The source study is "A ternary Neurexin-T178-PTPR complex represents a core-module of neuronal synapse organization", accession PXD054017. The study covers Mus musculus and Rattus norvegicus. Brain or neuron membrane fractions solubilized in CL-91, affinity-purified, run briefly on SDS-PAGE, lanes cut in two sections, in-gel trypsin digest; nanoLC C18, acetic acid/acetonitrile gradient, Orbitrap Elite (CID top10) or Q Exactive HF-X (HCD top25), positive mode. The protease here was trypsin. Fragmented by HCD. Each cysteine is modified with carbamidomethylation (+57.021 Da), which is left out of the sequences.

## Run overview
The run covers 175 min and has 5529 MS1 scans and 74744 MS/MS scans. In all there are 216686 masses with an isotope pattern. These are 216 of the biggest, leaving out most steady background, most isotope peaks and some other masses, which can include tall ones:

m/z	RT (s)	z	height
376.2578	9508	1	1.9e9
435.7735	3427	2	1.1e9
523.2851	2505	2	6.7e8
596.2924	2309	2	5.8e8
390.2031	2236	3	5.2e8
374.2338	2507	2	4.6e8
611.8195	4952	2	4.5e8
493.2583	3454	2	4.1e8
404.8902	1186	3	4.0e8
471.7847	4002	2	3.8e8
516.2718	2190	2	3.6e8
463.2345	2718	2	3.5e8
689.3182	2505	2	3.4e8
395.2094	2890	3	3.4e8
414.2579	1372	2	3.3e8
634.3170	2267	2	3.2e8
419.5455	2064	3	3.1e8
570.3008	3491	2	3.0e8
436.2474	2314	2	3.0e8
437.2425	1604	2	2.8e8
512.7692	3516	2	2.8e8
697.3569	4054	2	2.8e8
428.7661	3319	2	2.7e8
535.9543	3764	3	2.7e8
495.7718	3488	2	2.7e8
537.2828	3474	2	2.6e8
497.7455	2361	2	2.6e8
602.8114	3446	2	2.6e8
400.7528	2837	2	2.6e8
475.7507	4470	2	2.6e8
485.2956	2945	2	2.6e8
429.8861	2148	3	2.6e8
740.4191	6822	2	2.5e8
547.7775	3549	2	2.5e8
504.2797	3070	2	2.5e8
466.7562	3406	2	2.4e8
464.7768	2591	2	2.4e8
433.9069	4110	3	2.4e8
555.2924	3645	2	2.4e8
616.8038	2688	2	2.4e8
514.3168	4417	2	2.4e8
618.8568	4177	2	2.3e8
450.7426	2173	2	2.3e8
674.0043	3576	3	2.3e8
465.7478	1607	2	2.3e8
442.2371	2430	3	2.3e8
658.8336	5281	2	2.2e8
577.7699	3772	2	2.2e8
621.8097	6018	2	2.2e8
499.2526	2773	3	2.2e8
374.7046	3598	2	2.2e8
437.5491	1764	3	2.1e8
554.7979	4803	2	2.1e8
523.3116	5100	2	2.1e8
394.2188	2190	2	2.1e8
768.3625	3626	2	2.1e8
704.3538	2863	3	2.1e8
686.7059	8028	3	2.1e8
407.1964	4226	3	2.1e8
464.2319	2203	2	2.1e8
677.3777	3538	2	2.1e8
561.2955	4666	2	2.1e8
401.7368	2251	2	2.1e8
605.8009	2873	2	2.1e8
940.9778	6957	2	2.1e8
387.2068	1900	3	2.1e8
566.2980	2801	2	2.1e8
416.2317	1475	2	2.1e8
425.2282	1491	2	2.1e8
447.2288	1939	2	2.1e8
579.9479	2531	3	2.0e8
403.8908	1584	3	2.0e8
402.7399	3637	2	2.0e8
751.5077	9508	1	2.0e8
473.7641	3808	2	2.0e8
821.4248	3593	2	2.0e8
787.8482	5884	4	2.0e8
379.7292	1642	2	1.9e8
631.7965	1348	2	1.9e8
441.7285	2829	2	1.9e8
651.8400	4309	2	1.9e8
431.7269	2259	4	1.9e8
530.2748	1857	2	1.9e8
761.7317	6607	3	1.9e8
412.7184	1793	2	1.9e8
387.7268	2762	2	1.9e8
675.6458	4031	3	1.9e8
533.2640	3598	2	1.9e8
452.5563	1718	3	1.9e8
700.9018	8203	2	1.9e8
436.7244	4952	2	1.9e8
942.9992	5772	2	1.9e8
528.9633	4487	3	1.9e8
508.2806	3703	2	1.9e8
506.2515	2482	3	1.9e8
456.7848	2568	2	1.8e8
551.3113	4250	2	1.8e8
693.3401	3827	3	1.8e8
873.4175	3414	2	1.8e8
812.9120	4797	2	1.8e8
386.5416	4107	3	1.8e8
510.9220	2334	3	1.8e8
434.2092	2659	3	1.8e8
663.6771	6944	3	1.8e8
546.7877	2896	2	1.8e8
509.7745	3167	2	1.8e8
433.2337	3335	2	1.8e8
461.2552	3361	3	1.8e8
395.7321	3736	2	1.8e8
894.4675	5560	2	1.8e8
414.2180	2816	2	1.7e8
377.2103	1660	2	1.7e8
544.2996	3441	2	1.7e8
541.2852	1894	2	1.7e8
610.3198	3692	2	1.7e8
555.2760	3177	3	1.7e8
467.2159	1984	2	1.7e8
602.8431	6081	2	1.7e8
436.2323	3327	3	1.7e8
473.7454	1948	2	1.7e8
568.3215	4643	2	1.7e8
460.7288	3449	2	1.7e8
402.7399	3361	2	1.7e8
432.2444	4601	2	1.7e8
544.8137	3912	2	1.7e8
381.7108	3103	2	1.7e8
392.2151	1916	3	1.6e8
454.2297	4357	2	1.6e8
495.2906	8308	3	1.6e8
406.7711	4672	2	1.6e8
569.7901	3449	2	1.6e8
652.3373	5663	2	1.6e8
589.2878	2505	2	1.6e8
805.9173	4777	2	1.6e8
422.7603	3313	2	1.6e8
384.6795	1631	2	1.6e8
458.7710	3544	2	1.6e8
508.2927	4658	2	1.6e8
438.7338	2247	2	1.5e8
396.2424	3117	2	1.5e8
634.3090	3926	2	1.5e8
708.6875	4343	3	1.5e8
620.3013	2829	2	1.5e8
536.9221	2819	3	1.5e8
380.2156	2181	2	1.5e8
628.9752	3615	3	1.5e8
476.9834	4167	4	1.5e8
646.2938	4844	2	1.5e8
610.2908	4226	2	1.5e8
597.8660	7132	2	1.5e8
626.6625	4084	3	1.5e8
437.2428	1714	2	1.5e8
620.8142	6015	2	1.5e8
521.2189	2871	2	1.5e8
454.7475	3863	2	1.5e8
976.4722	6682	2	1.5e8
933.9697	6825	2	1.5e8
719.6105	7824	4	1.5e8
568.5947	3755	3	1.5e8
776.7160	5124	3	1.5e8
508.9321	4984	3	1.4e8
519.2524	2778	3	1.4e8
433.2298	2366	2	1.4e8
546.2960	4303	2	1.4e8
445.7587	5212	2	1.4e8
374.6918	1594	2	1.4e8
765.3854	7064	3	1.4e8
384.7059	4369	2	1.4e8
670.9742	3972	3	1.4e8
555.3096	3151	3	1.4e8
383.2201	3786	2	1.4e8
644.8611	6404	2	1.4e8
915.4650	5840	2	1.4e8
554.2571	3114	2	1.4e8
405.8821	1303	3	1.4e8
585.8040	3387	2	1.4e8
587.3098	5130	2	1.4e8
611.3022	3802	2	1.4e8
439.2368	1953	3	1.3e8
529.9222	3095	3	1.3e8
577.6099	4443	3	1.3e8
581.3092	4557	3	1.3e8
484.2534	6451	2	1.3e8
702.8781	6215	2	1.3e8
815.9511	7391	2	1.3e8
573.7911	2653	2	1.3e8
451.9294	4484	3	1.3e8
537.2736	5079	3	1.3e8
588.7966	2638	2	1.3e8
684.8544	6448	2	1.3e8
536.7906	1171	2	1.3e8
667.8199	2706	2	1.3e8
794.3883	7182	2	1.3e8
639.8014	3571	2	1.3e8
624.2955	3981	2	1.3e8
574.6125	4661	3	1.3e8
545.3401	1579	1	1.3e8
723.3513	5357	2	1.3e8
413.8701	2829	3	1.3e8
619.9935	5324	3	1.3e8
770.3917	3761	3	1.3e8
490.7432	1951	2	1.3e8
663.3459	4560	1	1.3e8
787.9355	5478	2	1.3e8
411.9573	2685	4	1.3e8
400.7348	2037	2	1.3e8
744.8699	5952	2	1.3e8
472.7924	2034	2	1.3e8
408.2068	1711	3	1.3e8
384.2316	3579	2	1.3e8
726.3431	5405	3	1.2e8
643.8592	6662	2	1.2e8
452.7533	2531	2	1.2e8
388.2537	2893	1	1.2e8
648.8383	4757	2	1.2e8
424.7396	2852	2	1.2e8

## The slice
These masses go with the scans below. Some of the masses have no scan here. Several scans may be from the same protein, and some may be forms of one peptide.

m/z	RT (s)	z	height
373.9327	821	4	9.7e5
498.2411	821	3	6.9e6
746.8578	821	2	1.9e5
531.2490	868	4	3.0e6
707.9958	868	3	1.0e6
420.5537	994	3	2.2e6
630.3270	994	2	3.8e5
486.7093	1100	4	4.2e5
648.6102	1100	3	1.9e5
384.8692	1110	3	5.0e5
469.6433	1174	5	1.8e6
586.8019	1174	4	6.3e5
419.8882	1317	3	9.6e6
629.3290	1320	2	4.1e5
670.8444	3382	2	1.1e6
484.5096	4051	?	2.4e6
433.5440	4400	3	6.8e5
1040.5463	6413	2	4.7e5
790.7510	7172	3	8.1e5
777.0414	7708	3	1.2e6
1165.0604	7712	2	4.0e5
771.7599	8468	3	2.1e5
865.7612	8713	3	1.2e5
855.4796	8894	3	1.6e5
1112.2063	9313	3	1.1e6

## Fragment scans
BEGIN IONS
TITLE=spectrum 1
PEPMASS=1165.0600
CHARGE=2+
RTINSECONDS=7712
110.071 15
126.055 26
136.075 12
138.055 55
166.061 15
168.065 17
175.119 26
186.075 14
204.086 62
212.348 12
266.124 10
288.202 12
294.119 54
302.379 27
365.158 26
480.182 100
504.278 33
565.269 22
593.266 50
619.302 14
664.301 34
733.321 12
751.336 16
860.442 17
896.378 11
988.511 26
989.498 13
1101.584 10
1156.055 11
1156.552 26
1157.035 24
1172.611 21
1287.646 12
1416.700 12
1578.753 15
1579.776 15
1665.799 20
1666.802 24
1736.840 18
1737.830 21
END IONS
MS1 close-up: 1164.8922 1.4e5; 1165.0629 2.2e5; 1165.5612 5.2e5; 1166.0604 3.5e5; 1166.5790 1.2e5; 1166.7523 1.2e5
Matched peaks:
mz,ion
175.119,y1 +R
288.202,y2 +L
504.278,y4 +SE
619.302,y5 +D
860.442,y7 +QL
988.511,y8 +Q
1101.584,y9 +I
1172.611,y10 +A
1287.646,y11 +D
1578.753,y13 +YQ
1665.799,y14 +S
1736.840,y15 +A
166.061,b1 +[+27.9949]-H
294.119,b2 +Q
365.158,b3 +A
480.182,b4 +D
593.266,b5 +I
664.301,b6 +A
751.336,b7 +S
733.321,b7-18
896.378,b8-18
266.124,a2
565.269,a5
1156.055,parent-18^2
1156.552,parent-17^2
110.071,imm(H)
136.075,imm(Y)
989.498,y8 M+1
1157.035,parent-17^2 M+1
1579.776,y13 M+1
1666.802,y14 M+1
1737.830,y15 M+1
Top candidate: [+27.9949]-HQADIASYQDAIQQLDSELR, probability 0.90
Source protein: Neurofilament heavy polypeptide (Nefh, P19246)

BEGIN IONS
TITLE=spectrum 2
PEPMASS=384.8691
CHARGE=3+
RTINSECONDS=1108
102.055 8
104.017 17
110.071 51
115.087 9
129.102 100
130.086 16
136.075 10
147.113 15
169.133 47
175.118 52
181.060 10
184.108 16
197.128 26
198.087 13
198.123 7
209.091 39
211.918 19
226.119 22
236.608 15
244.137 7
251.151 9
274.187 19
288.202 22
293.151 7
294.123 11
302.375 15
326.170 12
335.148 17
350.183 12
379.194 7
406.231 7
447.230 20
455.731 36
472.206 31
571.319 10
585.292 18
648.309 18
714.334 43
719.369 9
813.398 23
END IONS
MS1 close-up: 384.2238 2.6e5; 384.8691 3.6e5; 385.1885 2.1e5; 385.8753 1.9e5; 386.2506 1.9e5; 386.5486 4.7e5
Matched peaks:
mz,ion
175.118,y1 +R
335.148,y2 +C
472.206,y3 +H
236.608,y3^2
585.292,y4 +L
293.151,y4^2
714.334,y5 +E
813.398,y6 +V
455.731,y7^2 +P
226.119,b2-17
379.194,parent-17^3
169.133,int. PV-28
197.128,int. PV
251.151,int. LH
326.170,int. PVE
102.055,imm(E)
110.071,imm(H)
Top candidate: NKPVELHCR, probability 0.99
Source protein: Netrin receptor UNC5B (Unc5b, Q8K1S3)

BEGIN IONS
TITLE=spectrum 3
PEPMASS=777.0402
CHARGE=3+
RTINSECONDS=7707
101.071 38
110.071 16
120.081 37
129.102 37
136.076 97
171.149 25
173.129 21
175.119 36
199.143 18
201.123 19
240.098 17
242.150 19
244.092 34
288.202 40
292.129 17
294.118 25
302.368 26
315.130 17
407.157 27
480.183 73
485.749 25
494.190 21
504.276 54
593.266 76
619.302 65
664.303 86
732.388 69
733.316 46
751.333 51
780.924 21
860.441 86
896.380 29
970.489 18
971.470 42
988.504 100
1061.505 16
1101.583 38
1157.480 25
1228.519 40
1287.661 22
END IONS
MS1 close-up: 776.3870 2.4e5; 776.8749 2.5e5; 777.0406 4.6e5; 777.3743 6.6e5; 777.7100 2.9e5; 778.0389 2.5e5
Same neutral mass as scan 1, in a different charge state and at about the same time. Recurring here: that scan's y1, y2, y4, y5, y7, y8, y9 and y11.
Matched peaks:
mz,ion
175.119,y1 +R
288.202,y2 +L
504.276,y4 +SE
619.302,y5 +D
732.388,y6 +L
860.441,y7 +Q
988.504,y8 +Q
1101.583,y9 +I
1287.661,y11 +DA
294.118,b2 +[+27.9949]-HQ
480.183,b4 +AD
593.266,b5 +I
664.303,b6 +A
751.333,b7 +S
1157.480,b10 +YQD
1228.519,b11 +A
970.489,y8-18
971.470,y8-17
485.749,y8-18^2
733.316,b7-18
896.380,b8-18
242.150,int. IQ
244.092,int. QD
292.129,int. YQ
315.130,int. QAD
407.157,int. YQD
494.190,int. SYQD
101.071,imm(Q)
110.071,imm(H)
136.076,imm(Y)
Top candidate: [+27.9949]-HQADIASYQDAIQQLDSELR, probability 0.75
Source protein: Neurofilament heavy polypeptide (Nefh, P19246), if the peptide is right

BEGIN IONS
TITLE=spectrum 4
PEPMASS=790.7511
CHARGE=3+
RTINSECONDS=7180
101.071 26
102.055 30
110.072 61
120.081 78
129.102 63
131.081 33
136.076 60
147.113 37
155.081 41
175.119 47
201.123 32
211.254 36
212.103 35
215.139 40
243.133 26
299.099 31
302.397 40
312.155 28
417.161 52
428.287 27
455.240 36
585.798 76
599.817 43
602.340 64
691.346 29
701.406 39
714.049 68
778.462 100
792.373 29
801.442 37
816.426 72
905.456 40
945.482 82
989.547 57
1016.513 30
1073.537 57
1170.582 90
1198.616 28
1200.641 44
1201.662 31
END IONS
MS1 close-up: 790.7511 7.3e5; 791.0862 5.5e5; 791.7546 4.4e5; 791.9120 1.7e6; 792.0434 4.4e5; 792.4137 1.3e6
Matched peaks:
mz,ion
175.119,y1 +R
602.340,y5
701.406,y6 +V
816.426,y7 +D
945.482,y8 +E
1016.513,y9 +A
1073.537,y10 +G
1170.582,y11 +P
585.798,y11^2
691.346,y14^2 +PGG
455.240,b4
778.462,b7 +PLL
989.547,b10 +PGG
1200.641,b13 +PGG
155.081,int. PG
212.103,int. PGG
102.055,imm(E)
110.072,imm(H)
120.081,imm(F)
1201.662,b13 M+1
Top candidate: GFIHPLLPGGPGGPGAEDVAVWAR, probability 0.90
Source protein: Multiple epidermal growth factor-like domains protein 8 (Megf8, P60882)

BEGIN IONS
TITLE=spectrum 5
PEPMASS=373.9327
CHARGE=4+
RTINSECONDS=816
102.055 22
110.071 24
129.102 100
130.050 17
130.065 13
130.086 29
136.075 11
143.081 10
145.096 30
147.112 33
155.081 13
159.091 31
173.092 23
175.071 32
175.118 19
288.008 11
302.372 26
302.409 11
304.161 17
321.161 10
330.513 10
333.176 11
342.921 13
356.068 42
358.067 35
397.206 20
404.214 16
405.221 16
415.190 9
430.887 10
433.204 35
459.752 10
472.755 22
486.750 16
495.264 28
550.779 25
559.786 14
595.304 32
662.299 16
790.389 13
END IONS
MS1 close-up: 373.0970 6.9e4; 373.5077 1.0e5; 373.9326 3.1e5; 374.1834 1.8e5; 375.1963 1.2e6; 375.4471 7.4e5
Matched peaks:
mz,ion
147.112,y1 +K
333.176,y3 +GE
404.214,y4 +A
662.299,y6 +EE
790.389,y7 +K
459.752,y8^2 +K
495.264,y9^2 +A
330.513,y9^3
559.786,y10^2 +E
595.304,y11^2 +A
397.206,y11^3
430.887,y12^3 +T
129.102,y1-18
130.086,y1-17
130.065,y2-17^2
486.750,y9-17^2
550.779,y10-18^2
175.071,a2
102.055,imm(E)
Top candidate: DSTAEAKKEEAGEK, probability 0.99
Source protein: Neurofilament heavy polypeptide (Nefh, P19246)

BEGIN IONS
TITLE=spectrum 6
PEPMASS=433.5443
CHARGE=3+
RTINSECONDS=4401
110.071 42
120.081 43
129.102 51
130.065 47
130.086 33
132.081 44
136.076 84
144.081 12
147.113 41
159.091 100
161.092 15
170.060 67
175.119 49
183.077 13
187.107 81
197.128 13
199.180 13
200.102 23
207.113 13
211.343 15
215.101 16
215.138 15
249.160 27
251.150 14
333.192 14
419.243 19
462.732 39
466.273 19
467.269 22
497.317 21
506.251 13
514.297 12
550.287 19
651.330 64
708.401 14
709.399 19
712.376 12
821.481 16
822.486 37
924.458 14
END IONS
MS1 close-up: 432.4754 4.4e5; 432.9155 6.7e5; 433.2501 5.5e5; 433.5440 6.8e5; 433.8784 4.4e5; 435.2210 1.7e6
Matched peaks: no assignments
Top candidate: no reliable match

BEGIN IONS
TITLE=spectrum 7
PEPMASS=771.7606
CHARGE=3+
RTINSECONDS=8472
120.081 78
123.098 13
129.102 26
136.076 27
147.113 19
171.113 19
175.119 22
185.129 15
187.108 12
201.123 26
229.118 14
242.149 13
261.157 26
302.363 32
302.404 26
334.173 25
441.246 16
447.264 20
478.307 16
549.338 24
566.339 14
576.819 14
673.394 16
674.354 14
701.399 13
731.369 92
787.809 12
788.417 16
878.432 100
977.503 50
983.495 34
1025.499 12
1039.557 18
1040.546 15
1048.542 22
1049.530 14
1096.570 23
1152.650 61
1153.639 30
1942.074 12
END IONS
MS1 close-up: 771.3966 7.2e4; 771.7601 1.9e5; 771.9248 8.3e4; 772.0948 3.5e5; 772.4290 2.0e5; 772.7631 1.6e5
Matched peaks:
mz,ion
147.113,y1 +K
261.157,y2 +N
674.354,y6
731.369,y7 +G
878.432,y8 +F
977.503,y9 +V
1048.542,y10 +A
171.113,b2 +IG
242.149,b3 +A
441.246,b6 +AGA
701.399,b8 +FL
1039.557,b12
1152.650,b13 +L
129.102,y1-18
673.394,a8
185.129,int. LA
201.123,int. LS
229.118,int. DL
478.307,int. PPGLL
549.338,int. PPGLLA
120.081,imm(F)
1040.546,b12 M+1
1049.530,y10 M+1
1153.639,b13 M+1
Top candidate: IGAAGAFLSPPGLLAVFGGQDLNK, probability 0.99
Source protein: Multiple epidermal growth factor-like domains protein 8 (Megf8, P60882)

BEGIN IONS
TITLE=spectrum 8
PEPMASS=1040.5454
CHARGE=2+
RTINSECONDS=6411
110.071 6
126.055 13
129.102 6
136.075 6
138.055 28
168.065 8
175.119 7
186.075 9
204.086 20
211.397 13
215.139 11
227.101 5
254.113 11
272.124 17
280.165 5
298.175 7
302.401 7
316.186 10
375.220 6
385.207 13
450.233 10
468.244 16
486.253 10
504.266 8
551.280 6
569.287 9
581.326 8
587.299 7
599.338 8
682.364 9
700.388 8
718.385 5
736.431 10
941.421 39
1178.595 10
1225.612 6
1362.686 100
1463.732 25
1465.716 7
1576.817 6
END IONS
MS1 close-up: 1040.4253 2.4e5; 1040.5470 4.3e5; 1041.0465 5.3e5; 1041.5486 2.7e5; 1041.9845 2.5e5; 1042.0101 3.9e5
Matched peaks:
mz,ion
175.119,y1 +R
736.431,y6
1178.595,y10
1362.686,y12 +PS
1463.732,y13 +T
1576.817,y14 +L
504.266,b5
718.385,b7 +LT
272.124,b3-18
385.207,b4-18
486.253,b5-18
599.338,b6-18
700.388,b7-18
215.139,int. TI
227.101,int. PE
298.175,int. TTI-18
316.186,int. TTI
136.075,imm(Y)
Top candidate: STTITLTPSPETDVSLVYR, probability 0.90
Source protein: Multiple epidermal growth factor-like domains protein 8 (Megf8, P60882)

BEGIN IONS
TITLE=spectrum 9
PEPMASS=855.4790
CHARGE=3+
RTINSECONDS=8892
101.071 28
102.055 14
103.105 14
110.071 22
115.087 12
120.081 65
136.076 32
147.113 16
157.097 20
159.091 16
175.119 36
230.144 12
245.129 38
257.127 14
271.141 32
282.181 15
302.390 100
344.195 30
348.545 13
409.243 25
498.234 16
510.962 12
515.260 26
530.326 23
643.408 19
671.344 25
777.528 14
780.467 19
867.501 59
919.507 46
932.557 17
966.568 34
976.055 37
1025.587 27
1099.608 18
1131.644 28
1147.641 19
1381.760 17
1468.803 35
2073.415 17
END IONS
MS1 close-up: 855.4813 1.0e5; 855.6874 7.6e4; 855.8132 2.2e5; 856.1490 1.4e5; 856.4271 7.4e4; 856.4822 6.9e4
Matched peaks:
mz,ion
175.119,y1 +R
530.326,y4 +LLE
643.408,y5 +L
780.467,y6 +H
867.501,y7 +S
966.568,y8 +V
1381.760,y12
1468.803,y13 +S
919.507,y16^2 +LQQ
976.055,y17^2 +L
1025.587,y18^2 +V
1147.641,y20^2 +PF
157.097,b2 +VG
271.141,b3 +N
515.260,b5 +PF
498.234,b5-17
245.129,int. PF
257.127,int. QQ
344.195,int. PFV
101.071,imm(Q)
102.055,imm(E)
110.071,imm(H)
120.081,imm(F)
Top candidate: VGNPFVLLQQSSSQLVSHLLLER, probability 0.99
Source protein: Zinc finger FYVE domain-containing protein 26 (Zfyve26, Q5DU37)

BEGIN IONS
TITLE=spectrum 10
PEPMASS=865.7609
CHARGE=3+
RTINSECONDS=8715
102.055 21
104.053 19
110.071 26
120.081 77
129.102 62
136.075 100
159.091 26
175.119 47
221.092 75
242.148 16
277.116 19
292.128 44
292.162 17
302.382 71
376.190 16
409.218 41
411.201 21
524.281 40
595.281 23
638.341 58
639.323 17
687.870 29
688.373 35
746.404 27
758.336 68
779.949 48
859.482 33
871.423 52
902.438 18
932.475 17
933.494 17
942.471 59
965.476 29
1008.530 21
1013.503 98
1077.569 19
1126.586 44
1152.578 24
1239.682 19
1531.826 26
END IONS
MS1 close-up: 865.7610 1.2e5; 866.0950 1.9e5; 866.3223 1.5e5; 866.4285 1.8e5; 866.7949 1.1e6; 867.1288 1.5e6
Matched peaks:
mz,ion
175.119,y1 +R
409.218,y3 +YA
595.281,y5 +AD
758.336,y6 +Y
871.423,y7 +I
942.471,y8 +A
1013.503,y9 +A
1126.586,y10 +I
1239.682,y11 +L
1152.578,y20^2
221.092,b2 +YG
292.128,b3 +A
277.116,int. FE
376.190,int. FEV
102.055,imm(E)
120.081,imm(F)
136.075,imm(Y)
Top candidate: YGAFEVSEDTEKLIAAIYADYAR, probability 0.99
Source protein: WD repeat-containing protein 11 (Wdr11, Q8K1X1)

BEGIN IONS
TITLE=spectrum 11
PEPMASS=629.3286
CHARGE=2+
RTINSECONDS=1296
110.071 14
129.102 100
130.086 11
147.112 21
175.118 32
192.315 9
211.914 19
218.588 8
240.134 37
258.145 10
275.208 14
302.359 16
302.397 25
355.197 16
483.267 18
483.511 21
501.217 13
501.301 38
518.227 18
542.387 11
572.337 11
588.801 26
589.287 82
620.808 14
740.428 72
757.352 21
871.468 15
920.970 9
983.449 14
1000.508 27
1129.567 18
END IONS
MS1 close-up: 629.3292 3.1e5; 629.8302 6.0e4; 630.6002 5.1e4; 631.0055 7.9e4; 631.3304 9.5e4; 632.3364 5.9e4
Matched peaks:
mz,ion
147.112,y1 +K
275.208,y2 +K
501.301,y4 +PE
572.337,y5 +A
740.428,y7 +PA
871.468,y8 +M
1000.508,y9 +E
1129.567,y10 +E
258.145,b2 +KE
518.227,b4 +EM
757.352,b7 +PAA
983.449,b9 +PE
129.102,y1-18
130.086,y1-17
240.134,b2-18
620.808,parent-17^2
355.197,int. PEK
Top candidate: KEEMPAAPEKK, probability 0.99
Source protein: Neurofilament heavy polypeptide (Nefh, P19246)

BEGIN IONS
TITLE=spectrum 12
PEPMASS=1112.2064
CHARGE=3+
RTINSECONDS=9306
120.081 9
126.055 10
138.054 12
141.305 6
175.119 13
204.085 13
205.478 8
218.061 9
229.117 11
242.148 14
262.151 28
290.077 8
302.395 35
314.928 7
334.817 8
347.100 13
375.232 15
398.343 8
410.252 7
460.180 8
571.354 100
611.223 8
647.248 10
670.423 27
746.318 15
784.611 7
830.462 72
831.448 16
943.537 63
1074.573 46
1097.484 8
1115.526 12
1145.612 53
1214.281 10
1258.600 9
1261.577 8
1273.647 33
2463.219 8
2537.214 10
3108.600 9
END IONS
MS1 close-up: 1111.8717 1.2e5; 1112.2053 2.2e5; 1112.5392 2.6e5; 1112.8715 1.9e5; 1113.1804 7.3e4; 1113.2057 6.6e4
Matched peaks: no assignments
Top candidate: no confident match

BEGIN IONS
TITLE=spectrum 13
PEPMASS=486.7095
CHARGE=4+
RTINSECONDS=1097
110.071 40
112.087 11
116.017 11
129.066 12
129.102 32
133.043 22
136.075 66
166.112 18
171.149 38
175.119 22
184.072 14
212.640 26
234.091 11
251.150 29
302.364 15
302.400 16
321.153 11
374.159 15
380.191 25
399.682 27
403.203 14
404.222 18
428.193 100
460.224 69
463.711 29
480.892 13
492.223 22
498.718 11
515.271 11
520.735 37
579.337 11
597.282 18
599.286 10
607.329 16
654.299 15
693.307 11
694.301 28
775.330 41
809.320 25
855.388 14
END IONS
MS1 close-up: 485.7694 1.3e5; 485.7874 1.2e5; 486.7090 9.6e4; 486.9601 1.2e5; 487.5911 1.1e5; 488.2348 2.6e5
Matched peaks:
mz,ion
175.119,y1 +R
403.203,y5
460.224,y6 +G
597.282,y7 +H
654.299,y8 +G
399.682,y10^2 +GS
428.193,y11^2 +G
463.711,y12^2 +A
492.223,y13^2 +G
520.735,y14^2 +G
251.150,b2 +LH
380.191,b3 +E
129.066,int. GA
110.071,imm(H)
112.087,imm(R-17)
133.043,imm(C(cam))
136.075,imm(Y)
Top candidate: LHEYCGGSGGAGGSGHGGGGGR, probability 0.99
Source protein: Multiple epidermal growth factor-like domains protein 8 (Megf8, P60882)

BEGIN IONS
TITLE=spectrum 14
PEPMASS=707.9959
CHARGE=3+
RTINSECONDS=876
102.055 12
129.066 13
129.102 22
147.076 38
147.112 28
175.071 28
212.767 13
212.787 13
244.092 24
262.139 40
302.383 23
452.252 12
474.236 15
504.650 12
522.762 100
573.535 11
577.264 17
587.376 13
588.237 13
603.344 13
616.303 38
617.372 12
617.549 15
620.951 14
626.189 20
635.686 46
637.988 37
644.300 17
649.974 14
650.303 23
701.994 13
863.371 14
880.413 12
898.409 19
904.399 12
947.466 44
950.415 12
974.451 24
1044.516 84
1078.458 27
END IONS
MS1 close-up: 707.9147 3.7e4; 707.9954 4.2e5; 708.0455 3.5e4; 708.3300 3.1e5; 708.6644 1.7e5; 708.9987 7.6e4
Matched peaks:
mz,ion
147.112,y1 +K
262.139,y2 +D
947.466,y8
474.236,y8^2
1044.516,y9 +P
522.762,y9^2
880.413,y15^2
974.451,y17^2 +ST
649.974,y17^3
175.071,b2 +SS
863.371,b8
1078.458,b10 +SQ
129.102,y1-18
244.092,b3-18
147.076,a2
701.994,parent-18^3
452.252,int. PPEK
102.055,imm(E)
650.303,y17^3 M+1
Top candidate: SSSTDQKESQPPEKTTEDK, probability 0.90
Source protein: Neurofilament heavy polypeptide (Nefh, P19246)

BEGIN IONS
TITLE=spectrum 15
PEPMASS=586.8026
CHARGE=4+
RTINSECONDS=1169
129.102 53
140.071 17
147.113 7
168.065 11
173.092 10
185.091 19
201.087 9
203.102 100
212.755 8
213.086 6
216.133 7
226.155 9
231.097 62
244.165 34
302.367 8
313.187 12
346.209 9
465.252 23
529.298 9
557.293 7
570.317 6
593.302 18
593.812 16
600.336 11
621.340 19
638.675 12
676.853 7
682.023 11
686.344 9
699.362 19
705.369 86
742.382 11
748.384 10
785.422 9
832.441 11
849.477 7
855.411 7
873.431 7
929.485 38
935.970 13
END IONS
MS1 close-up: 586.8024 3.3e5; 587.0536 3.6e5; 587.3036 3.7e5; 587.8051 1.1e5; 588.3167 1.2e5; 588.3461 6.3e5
Matched peaks:
mz,ion
147.113,y1 +K
244.165,y2 +P
832.441,y7
929.485,y8 +P
465.252,y8^2
529.298,y9^2 +K
621.340,y11^2 +PS
785.422,y14^2 +AKE
849.477,y15^2 +K
600.336,y16^3 +T
638.675,y17^3 +D
705.369,y19^3 +AE
748.384,y20^3 +E
231.097,b2 +TE
129.102,y1-18
226.155,y2-18
676.853,y12-18^2
213.086,b2-18
203.102,a2
173.092,int. EA-28
185.091,int. PS
201.087,int. EA
216.133,int. SK
313.187,int. PSK
686.344,int. PTETEK
Top candidate: TEAEDTKAKEPSKPTETEKPK, probability 0.99
Source protein: Neurofilament heavy polypeptide (Nefh, P19246)

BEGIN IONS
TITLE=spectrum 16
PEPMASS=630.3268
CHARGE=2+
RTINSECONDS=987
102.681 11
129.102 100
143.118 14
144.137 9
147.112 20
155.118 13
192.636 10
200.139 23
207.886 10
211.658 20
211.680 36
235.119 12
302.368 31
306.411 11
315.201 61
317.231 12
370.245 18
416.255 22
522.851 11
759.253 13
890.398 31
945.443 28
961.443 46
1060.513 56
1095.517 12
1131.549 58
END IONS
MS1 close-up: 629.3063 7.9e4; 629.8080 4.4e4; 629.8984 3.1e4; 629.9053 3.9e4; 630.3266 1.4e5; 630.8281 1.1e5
Matched peaks:
mz,ion
147.112,y1 +K
315.201,y3 +PA
890.398,y8
961.443,y9 +A
1060.513,y10 +V
1131.549,y11 +A
200.139,b2 +KA
370.245,b4 +VA
945.443,b9
129.102,y1-18
1095.517,b11-18
Top candidate: KAVASEEETPAK, probability 0.99
Source protein: Neurofilament heavy polypeptide (Nefh, P19246)

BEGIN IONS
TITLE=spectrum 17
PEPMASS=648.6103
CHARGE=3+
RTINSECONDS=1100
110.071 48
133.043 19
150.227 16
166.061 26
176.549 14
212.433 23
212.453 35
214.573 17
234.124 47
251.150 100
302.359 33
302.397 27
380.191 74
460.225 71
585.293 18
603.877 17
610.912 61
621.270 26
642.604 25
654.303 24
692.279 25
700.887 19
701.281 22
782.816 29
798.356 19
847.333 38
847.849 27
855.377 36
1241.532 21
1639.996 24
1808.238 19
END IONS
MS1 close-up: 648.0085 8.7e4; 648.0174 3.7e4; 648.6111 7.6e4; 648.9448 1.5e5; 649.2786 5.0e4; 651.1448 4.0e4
Same neutral mass as scan 13, at another charge and at about the same time. The peaks in common include scan 13's b2, b3, y6 and y8.
Matched peaks:
mz,ion
460.225,y6
654.303,y8 +GH
798.356,y10 +GS
855.377,y11 +G
1241.532,y17
621.270,y17^2
701.281,y18^2 +C
782.816,y19^2 +Y
847.333,y20^2 +E
610.912,y21^3 +H
251.150,b2 +LH
380.191,b3 +E
692.279,y18-18^2
642.604,parent-18^3
110.071,imm(H)
133.043,imm(C(cam))
847.849,y20^2 M+1
Top candidate: LHEYCGGSGGAGGSGHGGGGGR, probability 0.90
Source protein: Multiple epidermal growth factor-like domains protein 8 (Megf8, P60882)

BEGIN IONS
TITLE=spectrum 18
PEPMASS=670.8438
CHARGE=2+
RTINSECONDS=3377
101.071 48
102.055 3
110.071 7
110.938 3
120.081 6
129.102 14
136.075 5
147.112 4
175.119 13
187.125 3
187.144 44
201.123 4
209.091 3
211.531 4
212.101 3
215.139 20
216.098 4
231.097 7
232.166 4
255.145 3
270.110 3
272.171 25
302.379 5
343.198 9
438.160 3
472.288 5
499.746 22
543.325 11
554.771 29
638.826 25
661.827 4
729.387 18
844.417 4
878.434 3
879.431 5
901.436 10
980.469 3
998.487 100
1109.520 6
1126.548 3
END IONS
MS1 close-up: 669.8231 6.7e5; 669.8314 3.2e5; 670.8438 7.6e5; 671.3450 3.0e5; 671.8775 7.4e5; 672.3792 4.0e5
Matched peaks:
mz,ion
175.119,y1 +R
272.171,y2 +P
472.288,y4 +SI
543.325,y5 +A
729.387,y7 +GE
844.417,y8 +D
901.436,y9 +G
998.487,y10 +P
499.746,y10^2
1126.548,y11 +Q
215.139,b2 +TL
343.198,b3 +Q
255.145,y2-17
980.469,y10-18
1109.520,y11-17
554.771,y11-18^2
187.144,a2
201.123,int. SI
270.110,int. PGD
101.071,imm(Q)
102.055,imm(E)
Top candidate: TLQPGDGEASIPR, probability 0.99
Source protein: Multiple epidermal growth factor-like domains protein 8 (Megf8, P60882)

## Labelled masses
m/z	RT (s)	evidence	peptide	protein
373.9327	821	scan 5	DSTAEAKKEEAGEK	Nefh
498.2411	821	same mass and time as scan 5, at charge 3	DSTAEAKKEEAGEK	Nefh
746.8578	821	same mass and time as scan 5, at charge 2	DSTAEAKKEEAGEK	Nefh
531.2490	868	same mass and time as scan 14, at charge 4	SSSTDQKESQPPEKTTEDK	Nefh
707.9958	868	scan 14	SSSTDQKESQPPEKTTEDK	Nefh
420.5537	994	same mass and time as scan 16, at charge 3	KAVASEEETPAK	Nefh
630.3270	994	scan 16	KAVASEEETPAK	Nefh
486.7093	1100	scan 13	LHEYCGGSGGAGGSGHGGGGGR	Megf8
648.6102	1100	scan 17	LHEYCGGSGGAGGSGHGGGGGR	Megf8
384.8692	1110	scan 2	NKPVELHCR	Unc5b
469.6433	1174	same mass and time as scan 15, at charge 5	TEAEDTKAKEPSKPTETEKPK	Nefh
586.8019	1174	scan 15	TEAEDTKAKEPSKPTETEKPK	Nefh
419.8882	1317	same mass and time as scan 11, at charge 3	KEEMPAAPEKK	Nefh
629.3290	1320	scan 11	KEEMPAAPEKK	Nefh
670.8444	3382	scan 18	TLQPGDGEASIPR	Megf8
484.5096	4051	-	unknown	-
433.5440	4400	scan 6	unknown	-
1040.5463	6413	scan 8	STTITLTPSPETDVSLVYR	Megf8
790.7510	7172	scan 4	GFIHPLLPGGPGGPGAEDVAVWAR	Megf8
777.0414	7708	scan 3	[+27.9949]-HQADIASYQDAIQQLDSELR (uncertain)	Nefh, if the peptide is right
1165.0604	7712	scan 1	[+27.9949]-HQADIASYQDAIQQLDSELR	Nefh
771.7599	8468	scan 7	IGAAGAFLSPPGLLAVFGGQDLNK	Megf8
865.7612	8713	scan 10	YGAFEVSEDTEKLIAAIYADYAR	Wdr11
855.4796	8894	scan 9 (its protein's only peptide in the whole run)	VGNPFVLLQQSSSQLVSHLLLER	Zfyve26 (rests on one peptide)
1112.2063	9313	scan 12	unknown	-

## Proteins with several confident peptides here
- Scans 1, 5, 11, 14, 15 and 16: 6 peptides of Neurofilament heavy polypeptide (Nefh, P19246). These scans cover residues 351-370, 946-959, 961-972, 990-1021 and 1066-1084 of its 1090 residues. Scan 3 may belong here too.
- Scans 4, 7, 8, 13, 17 and 18: 5 peptides of Multiple epidermal growth factor-like domains protein 8 (Megf8, P60882). These scans cover residues 229-252, 705-747, 1885-1897 and 2754-2775 of its 2789 residues.